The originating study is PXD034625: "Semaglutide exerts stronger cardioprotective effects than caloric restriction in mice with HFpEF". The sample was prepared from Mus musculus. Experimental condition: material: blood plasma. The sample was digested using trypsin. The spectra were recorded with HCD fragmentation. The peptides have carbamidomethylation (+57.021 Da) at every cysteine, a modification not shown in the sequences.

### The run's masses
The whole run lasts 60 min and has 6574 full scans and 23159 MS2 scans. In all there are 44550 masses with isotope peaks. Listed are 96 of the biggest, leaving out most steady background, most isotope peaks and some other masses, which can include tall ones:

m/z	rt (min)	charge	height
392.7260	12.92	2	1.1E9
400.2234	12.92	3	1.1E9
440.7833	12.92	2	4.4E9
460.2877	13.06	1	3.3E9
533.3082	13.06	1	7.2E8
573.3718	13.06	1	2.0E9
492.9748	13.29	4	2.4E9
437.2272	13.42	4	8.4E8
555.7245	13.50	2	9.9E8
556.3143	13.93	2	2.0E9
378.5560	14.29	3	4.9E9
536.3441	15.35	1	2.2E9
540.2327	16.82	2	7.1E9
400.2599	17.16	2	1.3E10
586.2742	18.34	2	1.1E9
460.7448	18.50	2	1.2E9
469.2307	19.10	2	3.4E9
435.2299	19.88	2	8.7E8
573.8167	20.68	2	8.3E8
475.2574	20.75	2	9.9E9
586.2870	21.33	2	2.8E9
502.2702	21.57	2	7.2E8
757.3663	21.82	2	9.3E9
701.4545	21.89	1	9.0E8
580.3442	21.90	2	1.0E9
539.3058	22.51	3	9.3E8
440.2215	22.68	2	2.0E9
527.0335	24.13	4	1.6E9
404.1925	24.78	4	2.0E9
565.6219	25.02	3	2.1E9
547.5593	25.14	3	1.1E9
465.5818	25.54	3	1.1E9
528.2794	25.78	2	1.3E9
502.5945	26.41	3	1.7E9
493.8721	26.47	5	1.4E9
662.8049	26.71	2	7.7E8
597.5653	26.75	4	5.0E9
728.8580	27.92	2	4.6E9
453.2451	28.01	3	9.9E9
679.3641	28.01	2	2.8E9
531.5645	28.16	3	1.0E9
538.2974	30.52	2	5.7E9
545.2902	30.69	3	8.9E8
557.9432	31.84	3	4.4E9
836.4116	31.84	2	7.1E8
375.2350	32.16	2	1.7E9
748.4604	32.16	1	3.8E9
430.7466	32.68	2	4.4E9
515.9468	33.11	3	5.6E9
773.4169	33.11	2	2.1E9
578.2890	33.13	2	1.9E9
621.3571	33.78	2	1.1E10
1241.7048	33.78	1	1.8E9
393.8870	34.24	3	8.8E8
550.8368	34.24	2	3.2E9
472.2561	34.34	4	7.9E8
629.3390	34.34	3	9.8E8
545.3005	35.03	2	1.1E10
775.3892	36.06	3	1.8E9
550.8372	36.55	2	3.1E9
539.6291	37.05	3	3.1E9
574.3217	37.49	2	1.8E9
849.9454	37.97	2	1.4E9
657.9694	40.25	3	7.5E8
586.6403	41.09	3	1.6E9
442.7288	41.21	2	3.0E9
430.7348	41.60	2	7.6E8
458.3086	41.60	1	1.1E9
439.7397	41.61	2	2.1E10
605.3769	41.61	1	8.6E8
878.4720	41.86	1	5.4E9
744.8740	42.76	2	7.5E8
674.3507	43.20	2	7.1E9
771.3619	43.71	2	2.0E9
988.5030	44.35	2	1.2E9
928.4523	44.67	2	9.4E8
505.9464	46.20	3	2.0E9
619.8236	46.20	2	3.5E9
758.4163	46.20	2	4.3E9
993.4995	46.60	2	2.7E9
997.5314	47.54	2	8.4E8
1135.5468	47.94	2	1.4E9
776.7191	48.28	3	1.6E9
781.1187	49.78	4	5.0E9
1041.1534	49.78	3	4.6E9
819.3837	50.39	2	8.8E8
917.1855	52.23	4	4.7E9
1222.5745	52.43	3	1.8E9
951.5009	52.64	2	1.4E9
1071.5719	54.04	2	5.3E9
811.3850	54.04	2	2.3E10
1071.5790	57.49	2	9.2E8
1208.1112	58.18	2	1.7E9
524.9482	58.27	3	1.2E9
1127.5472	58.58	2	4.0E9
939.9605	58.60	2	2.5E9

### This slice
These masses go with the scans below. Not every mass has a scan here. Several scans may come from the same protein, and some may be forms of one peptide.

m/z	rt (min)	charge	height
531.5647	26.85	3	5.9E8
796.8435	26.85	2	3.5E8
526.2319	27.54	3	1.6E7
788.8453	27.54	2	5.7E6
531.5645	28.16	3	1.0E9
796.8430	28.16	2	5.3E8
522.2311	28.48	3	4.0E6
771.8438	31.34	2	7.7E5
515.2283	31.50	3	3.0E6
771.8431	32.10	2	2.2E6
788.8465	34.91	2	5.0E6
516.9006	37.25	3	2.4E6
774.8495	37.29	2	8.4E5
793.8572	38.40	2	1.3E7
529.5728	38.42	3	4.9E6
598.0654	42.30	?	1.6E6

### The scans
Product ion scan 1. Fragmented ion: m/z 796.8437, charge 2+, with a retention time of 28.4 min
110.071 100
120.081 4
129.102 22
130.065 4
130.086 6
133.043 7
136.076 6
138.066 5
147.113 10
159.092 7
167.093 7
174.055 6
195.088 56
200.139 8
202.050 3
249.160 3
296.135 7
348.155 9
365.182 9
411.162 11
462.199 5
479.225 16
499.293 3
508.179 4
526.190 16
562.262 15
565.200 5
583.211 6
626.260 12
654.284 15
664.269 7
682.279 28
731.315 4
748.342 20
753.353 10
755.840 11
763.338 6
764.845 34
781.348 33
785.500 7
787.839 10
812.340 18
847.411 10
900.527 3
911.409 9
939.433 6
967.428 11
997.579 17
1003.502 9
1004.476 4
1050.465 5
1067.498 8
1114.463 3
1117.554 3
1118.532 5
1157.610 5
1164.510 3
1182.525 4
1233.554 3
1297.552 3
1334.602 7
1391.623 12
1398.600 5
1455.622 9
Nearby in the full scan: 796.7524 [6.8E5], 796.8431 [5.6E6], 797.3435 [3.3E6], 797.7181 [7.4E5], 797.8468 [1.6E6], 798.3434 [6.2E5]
Leading candidate: HGTDDGVVWM(ox)NW(diox)K - 0.90
From: Fibrinogen beta chain (Fgb, Q8K0E8)
Explained peaks:
110.071 100 Imm-H
120.081 4 ?
129.102 22 y1-H2O
130.065 4 ?
130.086 6 y1-NH3
133.043 7 ?
136.076 6 ?
138.066 5 ?
147.113 10 y1
159.092 7 Imm-W
167.093 7 a2
174.055 6 ?
195.088 56 b2
200.139 8 ?
202.050 3 ?
249.160 3 ?
296.135 7 b3
348.155 9 y2-NH3
365.182 9 y2
411.162 11 b4
462.199 5 y3-NH3
479.225 16 y3
499.293 3 ?
508.179 4 b5-H2O
526.190 16 b5
562.262 15 y4-CH4SO
565.200 5 b6-H2O
583.211 6 b6
626.260 12 y4
654.284 15 a7
664.269 7 b7-H2O
682.279 28 b7
731.315 4 ?
748.342 20 y5-CH4SO
753.353 10 a8
755.840 11 ?
763.338 6 b8-H2O
764.845 34 p-CH4SO(2+)
781.348 33 b8
785.500 7 ?
787.839 10 p-H2O(2+)
812.340 18 y5
847.411 10 y6-CH4SO
900.527 3 ?
911.409 9 y6
939.433 6 a9
967.428 11 b9
997.579 17 ?
1003.502 9 y8-CH4SO
1004.476 4 ?
1050.465 5 y8-NH3
1067.498 8 y8
1114.463 3 b10
1117.554 3 ?
1118.532 5 y9-CH4SO
1157.610 5 ?
1164.510 3 y9-H2O
1182.525 4 y9
1233.554 3 y10-CH4SO
1297.552 3 y10
1334.602 7 y11-CH4SO
1391.623 12 y12-CH4SO
1398.600 5 y11
1455.622 9 y12

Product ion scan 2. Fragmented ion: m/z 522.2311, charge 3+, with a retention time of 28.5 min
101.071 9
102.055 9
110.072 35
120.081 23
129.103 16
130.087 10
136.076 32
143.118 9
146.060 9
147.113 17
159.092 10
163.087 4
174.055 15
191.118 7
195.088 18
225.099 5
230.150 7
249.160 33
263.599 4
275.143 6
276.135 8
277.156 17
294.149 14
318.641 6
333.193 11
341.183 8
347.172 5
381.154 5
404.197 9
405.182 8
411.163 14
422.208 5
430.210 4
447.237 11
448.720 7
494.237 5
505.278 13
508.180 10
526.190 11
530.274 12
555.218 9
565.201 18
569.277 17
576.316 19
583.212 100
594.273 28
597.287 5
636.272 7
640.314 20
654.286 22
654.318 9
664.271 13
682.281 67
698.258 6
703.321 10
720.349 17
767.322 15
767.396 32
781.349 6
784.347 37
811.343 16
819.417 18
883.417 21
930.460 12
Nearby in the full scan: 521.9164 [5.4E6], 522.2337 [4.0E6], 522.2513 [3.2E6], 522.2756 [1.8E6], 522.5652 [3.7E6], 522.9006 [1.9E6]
Compared with scan 1, this peptide measures about 28.00 Da lighter. Recurring here: scan 1's b2, b4, b5, b6, b7, b8 and y1. Shifted by that mass: scan 1's y5 to 784.347, y6 to 883.417.
Leading candidate: HGTDDGVVW(kyn)M(ox)NWK - 0.90
From: Fibrinogen beta chain (Fgb, Q8K0E8)
Explained peaks:
101.071 9 ?
102.055 9 ?
110.072 35 Imm-H
120.081 23 ?
129.103 16 y1-H2O
130.087 10 y1-NH3
136.076 32 ?
143.118 9 ?
146.060 9 ?
147.113 17 y1
159.092 10 Imm-W
163.087 4 ?
174.055 15 ?
191.118 7 ?
195.088 18 b2
225.099 5 ?
230.150 7 ?
249.160 33 ?
263.599 4 b5(2+)
275.143 6 ?
276.135 8 ?
277.156 17 ?
294.149 14 ?
318.641 6 ?
333.193 11 y2
341.183 8 ?
347.172 5 ?
381.154 5 ?
404.197 9 ?
405.182 8 ?
411.163 14 b4
422.208 5 ?
430.210 4 y3-NH3
447.237 11 y3
448.720 7 ?
494.237 5 ?
505.278 13 ?
508.180 10 b5-H2O
526.190 11 b5
530.274 12 y4-CH4SO
555.218 9 a6
565.201 18 b6-H2O
569.277 17 ?
576.316 19 ?
583.212 100 b6
594.273 28 y4
597.287 5 ?
636.272 7 ?
640.314 20 ?
654.286 22 a7
654.318 9 ?
664.271 13 b7-H2O
682.281 67 b7
698.258 6 ?
703.321 10 ?
720.349 17 y5-CH4SO
767.322 15 y5-NH3
767.396 32 ?
781.349 6 b8
784.347 37 y5
811.343 16 ?
819.417 18 y6-CH4SO
883.417 21 y6
930.460 12 ?

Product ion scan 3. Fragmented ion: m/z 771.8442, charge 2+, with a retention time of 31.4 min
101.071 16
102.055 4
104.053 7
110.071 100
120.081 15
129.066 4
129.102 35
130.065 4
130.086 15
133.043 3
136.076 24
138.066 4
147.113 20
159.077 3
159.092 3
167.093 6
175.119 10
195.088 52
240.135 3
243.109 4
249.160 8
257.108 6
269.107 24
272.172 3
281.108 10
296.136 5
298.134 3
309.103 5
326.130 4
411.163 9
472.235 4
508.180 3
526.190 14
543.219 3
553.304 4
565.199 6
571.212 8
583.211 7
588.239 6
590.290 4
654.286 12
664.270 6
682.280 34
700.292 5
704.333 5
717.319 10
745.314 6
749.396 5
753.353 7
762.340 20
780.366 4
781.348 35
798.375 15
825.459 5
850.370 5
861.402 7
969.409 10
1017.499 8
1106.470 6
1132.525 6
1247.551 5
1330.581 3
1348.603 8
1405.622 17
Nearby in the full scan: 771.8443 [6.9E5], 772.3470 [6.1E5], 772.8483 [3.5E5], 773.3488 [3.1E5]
Leading candidate: not identified

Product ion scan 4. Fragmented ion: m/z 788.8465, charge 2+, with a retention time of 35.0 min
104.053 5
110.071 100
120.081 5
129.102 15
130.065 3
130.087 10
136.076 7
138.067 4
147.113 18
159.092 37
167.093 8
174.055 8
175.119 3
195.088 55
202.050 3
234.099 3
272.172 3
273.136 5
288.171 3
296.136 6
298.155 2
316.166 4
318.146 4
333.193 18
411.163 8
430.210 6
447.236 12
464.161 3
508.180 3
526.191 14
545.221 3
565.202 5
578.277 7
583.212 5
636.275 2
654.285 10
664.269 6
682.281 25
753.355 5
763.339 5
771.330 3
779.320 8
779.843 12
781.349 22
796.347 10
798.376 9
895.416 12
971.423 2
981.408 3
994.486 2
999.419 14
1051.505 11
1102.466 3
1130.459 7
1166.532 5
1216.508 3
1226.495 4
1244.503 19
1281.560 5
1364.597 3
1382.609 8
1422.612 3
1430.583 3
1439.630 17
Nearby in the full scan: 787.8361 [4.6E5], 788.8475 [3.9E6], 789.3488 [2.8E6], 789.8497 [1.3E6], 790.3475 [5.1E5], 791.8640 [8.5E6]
Compared with scan 1, this peptide measures about 15.99 Da lighter. Recurring here: that scan's b2, b3, b4, b5, b6, b7, b8 and y1. Moved by the same mass: scan 1's y5 to 796.347, y6 to 895.416, y8 to 1051.505, y9 to 1166.532, y10 to 1281.560.
Leading candidate: HGTDDGVVW(diox)MNWK - 0.90
From: Fibrinogen beta chain (Fgb, Q8K0E8)
Explained peaks:
104.053 5 Imm-M
110.071 100 Imm-H
120.081 5 ?
129.102 15 y1-H2O
130.065 3 ?
130.087 10 y1-NH3
136.076 7 ?
138.067 4 ?
147.113 18 y1
159.092 37 Imm-W
167.093 8 a2
174.055 8 ?
175.119 3 ?
195.088 55 b2
202.050 3 ?
234.099 3 ?
272.172 3 ?
273.136 5 ?
288.171 3 ?
296.136 6 b3
298.155 2 ?
316.166 4 y2-NH3
318.146 4 internal VW(diox)
333.193 18 y2
411.163 8 b4
430.210 6 y3-NH3
447.236 12 y3
464.161 3 internal W(diox)MN
508.180 3 b5-H2O
526.191 14 b5
545.221 3 ?
565.202 5 b6-H2O
578.277 7 y4
583.212 5 b6
636.275 2 ?
654.285 10 a7
664.269 6 b7-H2O
682.281 25 b7
753.355 5 a8
763.339 5 b8-H2O
771.330 3 ?
779.320 8 y5-NH3
779.843 12 p-H2O(2+)
781.349 22 b8
796.347 10 y5
798.376 9 ?
895.416 12 y6
971.423 2 a9
981.408 3 b9-H2O
994.486 2 y7
999.419 14 b9
1051.505 11 y8
1102.466 3 a10
1130.459 7 b10
1166.532 5 y9
1216.508 3 a11
1226.495 4 b11-H2O
1244.503 19 b11
1281.560 5 y10
1364.597 3 y11-H2O
1382.609 8 y11
1422.612 3 y12-NH3
1430.583 3 b12
1439.630 17 y12

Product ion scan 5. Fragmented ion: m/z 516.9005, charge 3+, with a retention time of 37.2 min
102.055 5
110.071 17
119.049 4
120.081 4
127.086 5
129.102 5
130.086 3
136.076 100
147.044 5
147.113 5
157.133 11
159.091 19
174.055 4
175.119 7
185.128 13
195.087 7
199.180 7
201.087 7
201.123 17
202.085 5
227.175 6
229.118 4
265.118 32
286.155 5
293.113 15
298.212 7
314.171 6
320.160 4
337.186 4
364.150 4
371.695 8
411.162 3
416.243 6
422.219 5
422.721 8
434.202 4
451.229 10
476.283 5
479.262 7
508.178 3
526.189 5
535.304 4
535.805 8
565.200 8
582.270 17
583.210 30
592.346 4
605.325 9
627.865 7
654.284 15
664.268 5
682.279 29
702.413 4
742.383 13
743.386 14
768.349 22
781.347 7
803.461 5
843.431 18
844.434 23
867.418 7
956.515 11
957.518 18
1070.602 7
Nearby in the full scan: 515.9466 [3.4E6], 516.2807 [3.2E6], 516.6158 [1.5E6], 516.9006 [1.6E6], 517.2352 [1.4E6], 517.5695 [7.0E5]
Relative to scan 2, the neutral mass is about 15.99 Da lighter. The peaks in common include that scan's b2, b4, b5, b6, b7, b8 and y1. Moved by the same mass: that scan's y5 to 768.349, y6 to 867.418.
Leading candidate: HGTDDGVVWMNW(kyn)K - 0.90
From: Fibrinogen beta chain (Fgb, Q8K0E8)
Explained peaks:
102.055 5 ?
110.071 17 Imm-H
119.049 4 ?
120.081 4 ?
127.086 5 ?
129.102 5 y1-H2O
130.086 3 y1-NH3
136.076 100 ?
147.044 5 ?
147.113 5 y1
157.133 11 ?
159.091 19 Imm-W
174.055 4 ?
175.119 7 ?
185.128 13 ?
195.087 7 b2
199.180 7 ?
201.087 7 ?
201.123 17 ?
202.085 5 ?
227.175 6 ?
229.118 4 ?
265.118 32 ?
286.155 5 ?
293.113 15 ?
298.212 7 ?
314.171 6 ?
320.160 4 y2-NH3
337.186 4 y2
364.150 4 ?
371.695 8 ?
411.162 3 b4
416.243 6 ?
422.219 5 ?
422.721 8 ?
434.202 4 y3-NH3
451.229 10 y3
476.283 5 ?
479.262 7 ?
508.178 3 b5-H2O
526.189 5 b5
535.304 4 ?
535.805 8 ?
565.200 8 b6-H2O
582.270 17 y4
583.210 30 b6
592.346 4 ?
605.325 9 ?
627.865 7 ?
654.284 15 a7
664.268 5 b7-H2O
682.279 29 b7
702.413 4 ?
742.383 13 ?
743.386 14 ?
768.349 22 y5
781.347 7 b8
803.461 5 ?
843.431 18 ?
844.434 23 ?
867.418 7 y6
956.515 11 ?
957.518 18 ?
1070.602 7 ?

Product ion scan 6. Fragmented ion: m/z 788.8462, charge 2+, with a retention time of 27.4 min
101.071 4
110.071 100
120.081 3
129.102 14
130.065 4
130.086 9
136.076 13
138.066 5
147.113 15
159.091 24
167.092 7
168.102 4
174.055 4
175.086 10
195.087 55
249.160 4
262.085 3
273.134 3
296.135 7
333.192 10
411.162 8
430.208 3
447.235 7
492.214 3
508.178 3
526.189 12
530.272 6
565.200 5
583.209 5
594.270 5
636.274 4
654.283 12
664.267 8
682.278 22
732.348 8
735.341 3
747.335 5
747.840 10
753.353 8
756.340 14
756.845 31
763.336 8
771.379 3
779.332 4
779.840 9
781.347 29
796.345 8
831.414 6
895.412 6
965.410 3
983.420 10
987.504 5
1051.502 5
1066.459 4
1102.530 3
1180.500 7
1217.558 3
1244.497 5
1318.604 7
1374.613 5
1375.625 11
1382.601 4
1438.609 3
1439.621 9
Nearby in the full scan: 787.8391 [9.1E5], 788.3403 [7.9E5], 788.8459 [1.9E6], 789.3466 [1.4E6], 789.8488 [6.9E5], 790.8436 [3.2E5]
Against scan 2, this peptide measures about 12.01 Da heavier. Shared peaks include that scan's b5, b6, b7, b8, y1, y2, y3 and y4. Moved by the same mass: scan 2's y5 to 796.345, y6 to 895.412.
Leading candidate: HGTDDGVVW(ox)M(ox)NWK - 0.90
From: Fibrinogen beta chain (Fgb, Q8K0E8)
Explained peaks:
101.071 4 ?
110.071 100 Imm-H
120.081 3 ?
129.102 14 y1-H2O
130.065 4 ?
130.086 9 y1-NH3
136.076 13 ?
138.066 5 ?
147.113 15 y1
159.091 24 Imm-W
167.092 7 a2
168.102 4 ?
174.055 4 ?
175.086 10 ?
195.087 55 b2
249.160 4 ?
262.085 3 internal M(ox)N
273.134 3 ?
296.135 7 b3
333.192 10 y2
411.162 8 b4
430.208 3 y3-NH3
447.235 7 y3
492.214 3 b9(2+)
508.178 3 b5-H2O
526.189 12 b5
530.272 6 y4-CH4SO
565.200 5 b6-H2O
583.209 5 b6
594.270 5 y4
636.274 4 ?
654.283 12 a7
664.267 8 b7-H2O
682.278 22 b7
732.348 8 y5-CH4SO
735.341 3 ?
747.335 5 ?
747.840 10 ?
753.353 8 a8
756.340 14 ?
756.845 31 p-CH4SO(2+)
763.336 8 b8-H2O
771.379 3 ?
779.332 4 ?
779.840 9 p-H2O(2+)
781.347 29 b8
796.345 8 y5
831.414 6 y6-CH4SO
895.412 6 y6
965.410 3 b9-H2O
983.420 10 b9
987.504 5 y8-CH4SO
1051.502 5 y8
1066.459 4 b10-CH4SO
1102.530 3 y9-CH4SO
1180.500 7 b11-CH4SO
1217.558 3 y10-CH4SO
1244.497 5 b11
1318.604 7 y11-CH4SO
1374.613 5 ?
1375.625 11 y12-CH4SO
1382.601 4 y11
1438.609 3 ?
1439.621 9 y12

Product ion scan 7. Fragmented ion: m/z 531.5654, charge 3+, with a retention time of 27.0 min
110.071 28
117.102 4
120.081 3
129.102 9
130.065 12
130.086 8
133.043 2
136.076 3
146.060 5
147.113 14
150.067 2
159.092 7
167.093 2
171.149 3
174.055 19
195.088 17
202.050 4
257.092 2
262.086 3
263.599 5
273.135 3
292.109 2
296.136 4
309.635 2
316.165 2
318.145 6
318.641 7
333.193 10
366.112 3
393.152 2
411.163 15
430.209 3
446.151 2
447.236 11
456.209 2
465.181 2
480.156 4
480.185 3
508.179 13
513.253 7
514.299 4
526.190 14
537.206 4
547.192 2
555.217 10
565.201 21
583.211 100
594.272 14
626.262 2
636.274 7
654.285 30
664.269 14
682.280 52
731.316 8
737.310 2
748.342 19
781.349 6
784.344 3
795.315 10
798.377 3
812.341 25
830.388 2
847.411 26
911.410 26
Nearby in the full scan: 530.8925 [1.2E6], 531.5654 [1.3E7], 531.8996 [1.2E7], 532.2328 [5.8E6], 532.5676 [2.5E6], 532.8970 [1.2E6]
The same neutral mass as scan 1, at another charge. A modification may sit on another residue here, which would move the fragments between the two sites. The peaks in common include that scan's b4, b5, b6, b7, b8, y1, y5 and y6.
Leading candidate: HGTDDGVVW(diox)M(ox)NWK - 0.90
From: Fibrinogen beta chain (Fgb, Q8K0E8)
Explained peaks:
110.071 28 Imm-H
117.102 4 ?
120.081 3 ?
129.102 9 y1-H2O
130.065 12 ?
130.086 8 y1-NH3
133.043 2 ?
136.076 3 ?
146.060 5 ?
147.113 14 y1
150.067 2 ?
159.092 7 Imm-W
167.093 2 a2
171.149 3 ?
174.055 19 ?
195.088 17 b2
202.050 4 ?
257.092 2 ?
262.086 3 internal M(ox)N
263.599 5 b5(2+)
273.135 3 ?
292.109 2 b6(2+)
296.136 4 b3
309.635 2 ?
316.165 2 y2-NH3
318.145 6 internal VW(diox)
318.641 7 ?
333.193 10 y2
366.112 3 internal W(diox)M(ox)
393.152 2 b4-H2O
411.163 15 b4
430.209 3 y3-NH3
446.151 2 ?
447.236 11 y3
456.209 2 y6(2+)
465.181 2 internal VW(diox)M(ox)
480.156 4 internal W(diox)M(ox)N
480.185 3 ?
508.179 13 b5-H2O
513.253 7 ?
514.299 4 ?
526.190 14 b5
537.206 4 ?
547.192 2 ?
555.217 10 a6
565.201 21 b6-H2O
583.211 100 b6
594.272 14 y4
626.262 2 ?
636.274 7 ?
654.285 30 a7
664.269 14 b7-H2O
682.280 52 b7
731.316 8 ?
737.310 2 ?
748.342 19 y5-CH4SO
781.349 6 b8
784.344 3 ?
795.315 10 y5-NH3
798.377 3 ?
812.341 25 y5
830.388 2 ?
847.411 26 y6-CH4SO
911.410 26 y6

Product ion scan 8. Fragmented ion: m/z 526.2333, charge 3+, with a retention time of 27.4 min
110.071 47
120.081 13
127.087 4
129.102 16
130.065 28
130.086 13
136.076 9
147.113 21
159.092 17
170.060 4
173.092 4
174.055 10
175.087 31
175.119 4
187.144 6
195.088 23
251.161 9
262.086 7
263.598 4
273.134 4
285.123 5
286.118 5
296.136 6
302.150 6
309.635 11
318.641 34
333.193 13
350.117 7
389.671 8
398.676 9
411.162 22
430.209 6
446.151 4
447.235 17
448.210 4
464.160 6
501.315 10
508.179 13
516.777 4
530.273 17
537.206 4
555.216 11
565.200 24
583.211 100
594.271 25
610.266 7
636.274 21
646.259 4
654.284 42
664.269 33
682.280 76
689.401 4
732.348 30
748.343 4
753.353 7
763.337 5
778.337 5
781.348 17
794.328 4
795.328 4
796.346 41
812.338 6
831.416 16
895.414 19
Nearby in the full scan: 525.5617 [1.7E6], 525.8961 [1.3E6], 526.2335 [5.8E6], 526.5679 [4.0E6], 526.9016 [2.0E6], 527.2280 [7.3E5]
The same neutral mass as scan 6, at another charge and at about the same time. Recurring here: that scan's b7, b8, y1, y2, y3, y4, y5 and y6.
Leading candidate: HGTDDGVVW(ox)M(ox)NWK - 0.90
From: Fibrinogen beta chain (Fgb, Q8K0E8)
Explained peaks:
110.071 47 Imm-H
120.081 13 ?
127.087 4 ?
129.102 16 y1-H2O
130.065 28 ?
130.086 13 y1-NH3
136.076 9 ?
147.113 21 y1
159.092 17 Imm-W
170.060 4 ?
173.092 4 ?
174.055 10 ?
175.087 31 ?
175.119 4 ?
187.144 6 ?
195.088 23 b2
251.161 9 ?
262.086 7 internal M(ox)N
263.598 4 b5(2+)
273.134 4 ?
285.123 5 ?
286.118 5 ?
296.136 6 b3
302.150 6 internal VW(ox)
309.635 11 ?
318.641 34 ?
333.193 13 y2
350.117 7 internal W(ox)M(ox)
389.671 8 ?
398.676 9 y5(2+)
411.162 22 b4
430.209 6 y3-NH3
446.151 4 ?
447.235 17 y3
448.210 4 y6(2+)
464.160 6 internal W(ox)M(ox)N
501.315 10 ?
508.179 13 b5-H2O
516.777 4 ?
530.273 17 y4-CH4SO
537.206 4 ?
555.216 11 a6
565.200 24 b6-H2O
583.211 100 b6
594.271 25 y4
610.266 7 ?
636.274 21 ?
646.259 4 ?
654.284 42 a7
664.269 33 b7-H2O
682.280 76 b7
689.401 4 ?
732.348 30 y5-CH4SO
748.343 4 ?
753.353 7 a8
763.337 5 b8-H2O
778.337 5 ?
781.348 17 b8
794.328 4 ?
795.328 4 ?
796.346 41 y5
812.338 6 ?
831.416 16 y6-CH4SO
895.414 19 y6

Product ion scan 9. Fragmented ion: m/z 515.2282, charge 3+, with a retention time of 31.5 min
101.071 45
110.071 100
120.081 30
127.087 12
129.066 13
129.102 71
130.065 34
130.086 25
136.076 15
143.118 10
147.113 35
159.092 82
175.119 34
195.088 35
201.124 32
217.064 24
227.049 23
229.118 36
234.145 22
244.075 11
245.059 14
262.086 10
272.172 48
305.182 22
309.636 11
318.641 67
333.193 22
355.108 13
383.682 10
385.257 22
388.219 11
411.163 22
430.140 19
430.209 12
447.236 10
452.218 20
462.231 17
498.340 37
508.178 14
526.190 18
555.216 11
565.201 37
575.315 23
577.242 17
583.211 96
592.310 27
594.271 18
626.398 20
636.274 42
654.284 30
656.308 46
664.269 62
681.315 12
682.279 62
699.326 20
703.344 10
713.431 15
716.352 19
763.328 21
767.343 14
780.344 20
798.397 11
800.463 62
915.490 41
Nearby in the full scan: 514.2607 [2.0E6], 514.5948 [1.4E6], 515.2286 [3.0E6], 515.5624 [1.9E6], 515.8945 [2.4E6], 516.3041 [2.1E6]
Leading candidate: unknown

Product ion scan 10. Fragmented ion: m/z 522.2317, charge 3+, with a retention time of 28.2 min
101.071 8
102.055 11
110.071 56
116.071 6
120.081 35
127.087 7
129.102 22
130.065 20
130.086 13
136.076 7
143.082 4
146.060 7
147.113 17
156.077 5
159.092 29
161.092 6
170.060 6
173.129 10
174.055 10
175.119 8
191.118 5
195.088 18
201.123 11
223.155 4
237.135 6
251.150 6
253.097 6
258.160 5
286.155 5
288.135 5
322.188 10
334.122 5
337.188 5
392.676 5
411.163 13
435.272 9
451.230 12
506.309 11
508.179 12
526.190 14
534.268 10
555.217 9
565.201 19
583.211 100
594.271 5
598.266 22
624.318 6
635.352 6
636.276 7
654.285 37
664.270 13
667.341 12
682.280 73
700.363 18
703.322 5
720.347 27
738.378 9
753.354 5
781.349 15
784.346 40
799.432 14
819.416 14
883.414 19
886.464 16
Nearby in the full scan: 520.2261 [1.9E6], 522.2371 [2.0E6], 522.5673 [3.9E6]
Same precursor as scan 2 and at about the same time. A modification may sit on another residue here, which would move the fragments between the two sites. Shared peaks include scan 2's b4, b5, b6, b7, b8, y1, y5 and y6.
Leading candidate: HGTDDGVVWM(ox)NW(kyn)K - 0.90
From: Fibrinogen beta chain (Fgb, Q8K0E8)
Explained peaks:
101.071 8 ?
102.055 11 ?
110.071 56 Imm-H
116.071 6 ?
120.081 35 ?
127.087 7 ?
129.102 22 y1-H2O
130.065 20 ?
130.086 13 y1-NH3
136.076 7 ?
143.082 4 ?
146.060 7 ?
147.113 17 y1
156.077 5 ?
159.092 29 Imm-W
161.092 6 ?
170.060 6 ?
173.129 10 ?
174.055 10 ?
175.119 8 ?
191.118 5 ?
195.088 18 b2
201.123 11 ?
223.155 4 ?
237.135 6 ?
251.150 6 ?
253.097 6 ?
258.160 5 internal VW-CO
286.155 5 internal VW
288.135 5 ?
322.188 10 ?
334.122 5 internal WM(ox)
337.188 5 y2
392.676 5 y5(2+)
411.163 13 b4
435.272 9 ?
451.230 12 y3
506.309 11 ?
508.179 12 b5-H2O
526.190 14 b5
534.268 10 y4-CH4SO
555.217 9 a6
565.201 19 b6-H2O
583.211 100 b6
594.271 5 ?
598.266 22 y4
624.318 6 ?
635.352 6 ?
636.276 7 ?
654.285 37 a7
664.270 13 b7-H2O
667.341 12 ?
682.280 73 b7
700.363 18 ?
703.322 5 ?
720.347 27 y5-CH4SO
738.378 9 ?
753.354 5 a8
781.349 15 b8
784.346 40 y5
799.432 14 ?
819.416 14 y6-CH4SO
883.414 19 y6
886.464 16 ?

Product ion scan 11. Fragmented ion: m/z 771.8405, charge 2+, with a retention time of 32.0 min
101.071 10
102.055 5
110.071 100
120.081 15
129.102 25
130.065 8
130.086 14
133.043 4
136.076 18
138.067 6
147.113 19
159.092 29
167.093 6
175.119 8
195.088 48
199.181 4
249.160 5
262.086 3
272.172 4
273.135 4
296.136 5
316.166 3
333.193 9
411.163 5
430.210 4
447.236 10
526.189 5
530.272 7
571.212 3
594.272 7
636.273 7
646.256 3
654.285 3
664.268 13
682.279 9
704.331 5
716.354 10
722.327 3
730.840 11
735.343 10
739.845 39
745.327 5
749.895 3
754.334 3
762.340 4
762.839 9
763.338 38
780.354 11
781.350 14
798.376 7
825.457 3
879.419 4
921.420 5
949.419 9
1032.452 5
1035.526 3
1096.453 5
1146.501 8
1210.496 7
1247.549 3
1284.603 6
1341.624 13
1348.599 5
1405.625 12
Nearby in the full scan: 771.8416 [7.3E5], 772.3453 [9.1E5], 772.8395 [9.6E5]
Leading candidate: unknown

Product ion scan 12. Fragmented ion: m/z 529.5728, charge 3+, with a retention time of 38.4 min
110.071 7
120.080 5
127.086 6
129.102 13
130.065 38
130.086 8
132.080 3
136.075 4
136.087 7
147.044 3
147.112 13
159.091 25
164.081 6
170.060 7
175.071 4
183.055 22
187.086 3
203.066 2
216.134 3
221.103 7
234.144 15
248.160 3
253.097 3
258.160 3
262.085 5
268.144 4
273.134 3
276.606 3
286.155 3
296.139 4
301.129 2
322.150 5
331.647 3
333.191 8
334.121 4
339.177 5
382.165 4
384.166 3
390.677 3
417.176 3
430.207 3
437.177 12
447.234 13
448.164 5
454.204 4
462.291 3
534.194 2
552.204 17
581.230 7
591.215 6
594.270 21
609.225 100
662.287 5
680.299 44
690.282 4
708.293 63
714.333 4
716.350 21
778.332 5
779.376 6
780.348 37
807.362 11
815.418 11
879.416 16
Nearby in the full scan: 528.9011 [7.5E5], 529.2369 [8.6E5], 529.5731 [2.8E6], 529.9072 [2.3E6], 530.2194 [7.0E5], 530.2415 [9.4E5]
Relative to scan 8, the neutral mass is about 10.02 Da heavier. The peaks in common include scan 8's y1, y2, y3 and y4.
Leading candidate: (+26)-HGTDDGVVWM(ox)NWK - 0.85
From: Fibrinogen beta chain (Fgb, Q8K0E8)
Explained peaks:
110.071 7 Imm-H
120.080 5 ?
127.086 6 ?
129.102 13 y1-H2O
130.065 38 ?
130.086 8 y1-NH3
132.080 3 ?
136.075 4 ?
136.087 7 a1
147.044 3 ?
147.112 13 y1
159.091 25 Imm-W
164.081 6 b1
170.060 7 ?
175.071 4 ?
183.055 22 ?
187.086 3 ?
203.066 2 ?
216.134 3 ?
221.103 7 b2
234.144 15 ?
248.160 3 ?
253.097 3 ?
258.160 3 internal VW-CO
262.085 5 internal M(ox)N
268.144 4 ?
273.134 3 internal NW-CO
276.606 3 b5(2+)
286.155 3 internal VW
296.139 4 ?
301.129 2 internal NW
322.150 5 b3
331.647 3 ?
333.191 8 y2
334.121 4 internal WM(ox)
339.177 5 ?
382.165 4 y5-NH3(2+)
384.166 3 ?
390.677 3 y5(2+)
417.176 3 ?
430.207 3 y3-NH3
437.177 12 b4
447.234 13 y3
448.164 5 internal WM(ox)N
454.204 4 ?
462.291 3 ?
534.194 2 b5-H2O
552.204 17 b5
581.230 7 a6
591.215 6 b6-H2O
594.270 21 y4
609.225 100 b6
662.287 5 ?
680.299 44 a7
690.282 4 b7-H2O
708.293 63 b7
714.333 4 ?
716.350 21 y5-CH4SO
778.332 5 ?
779.376 6 ?
780.348 37 y5
807.362 11 b8
815.418 11 y6-CH4SO
879.416 16 y6

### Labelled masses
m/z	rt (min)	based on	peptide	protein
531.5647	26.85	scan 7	HGTDDGVVW(diox)M(ox)NWK	Fgb
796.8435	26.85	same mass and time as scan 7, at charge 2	HGTDDGVVW(diox)M(ox)NWK	Fgb
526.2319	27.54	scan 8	HGTDDGVVW(ox)M(ox)NWK	Fgb
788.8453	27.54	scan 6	HGTDDGVVW(ox)M(ox)NWK	Fgb
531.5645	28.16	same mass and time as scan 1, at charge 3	HGTDDGVVWM(ox)NW(diox)K	Fgb
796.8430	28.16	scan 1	HGTDDGVVWM(ox)NW(diox)K	Fgb
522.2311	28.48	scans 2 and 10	HGTDDGVVW(kyn)M(ox)NWK	Fgb
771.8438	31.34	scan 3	not assigned	-
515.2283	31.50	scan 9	not assigned	-
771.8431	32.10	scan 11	not assigned	-
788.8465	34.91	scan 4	HGTDDGVVW(diox)MNWK	Fgb
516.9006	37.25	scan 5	HGTDDGVVWMNW(kyn)K	Fgb
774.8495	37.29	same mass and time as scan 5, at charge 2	HGTDDGVVWMNW(kyn)K	Fgb
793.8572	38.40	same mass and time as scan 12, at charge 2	(+26)-HGTDDGVVWM(ox)NWK	Fgb
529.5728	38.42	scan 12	(+26)-HGTDDGVVWM(ox)NWK	Fgb
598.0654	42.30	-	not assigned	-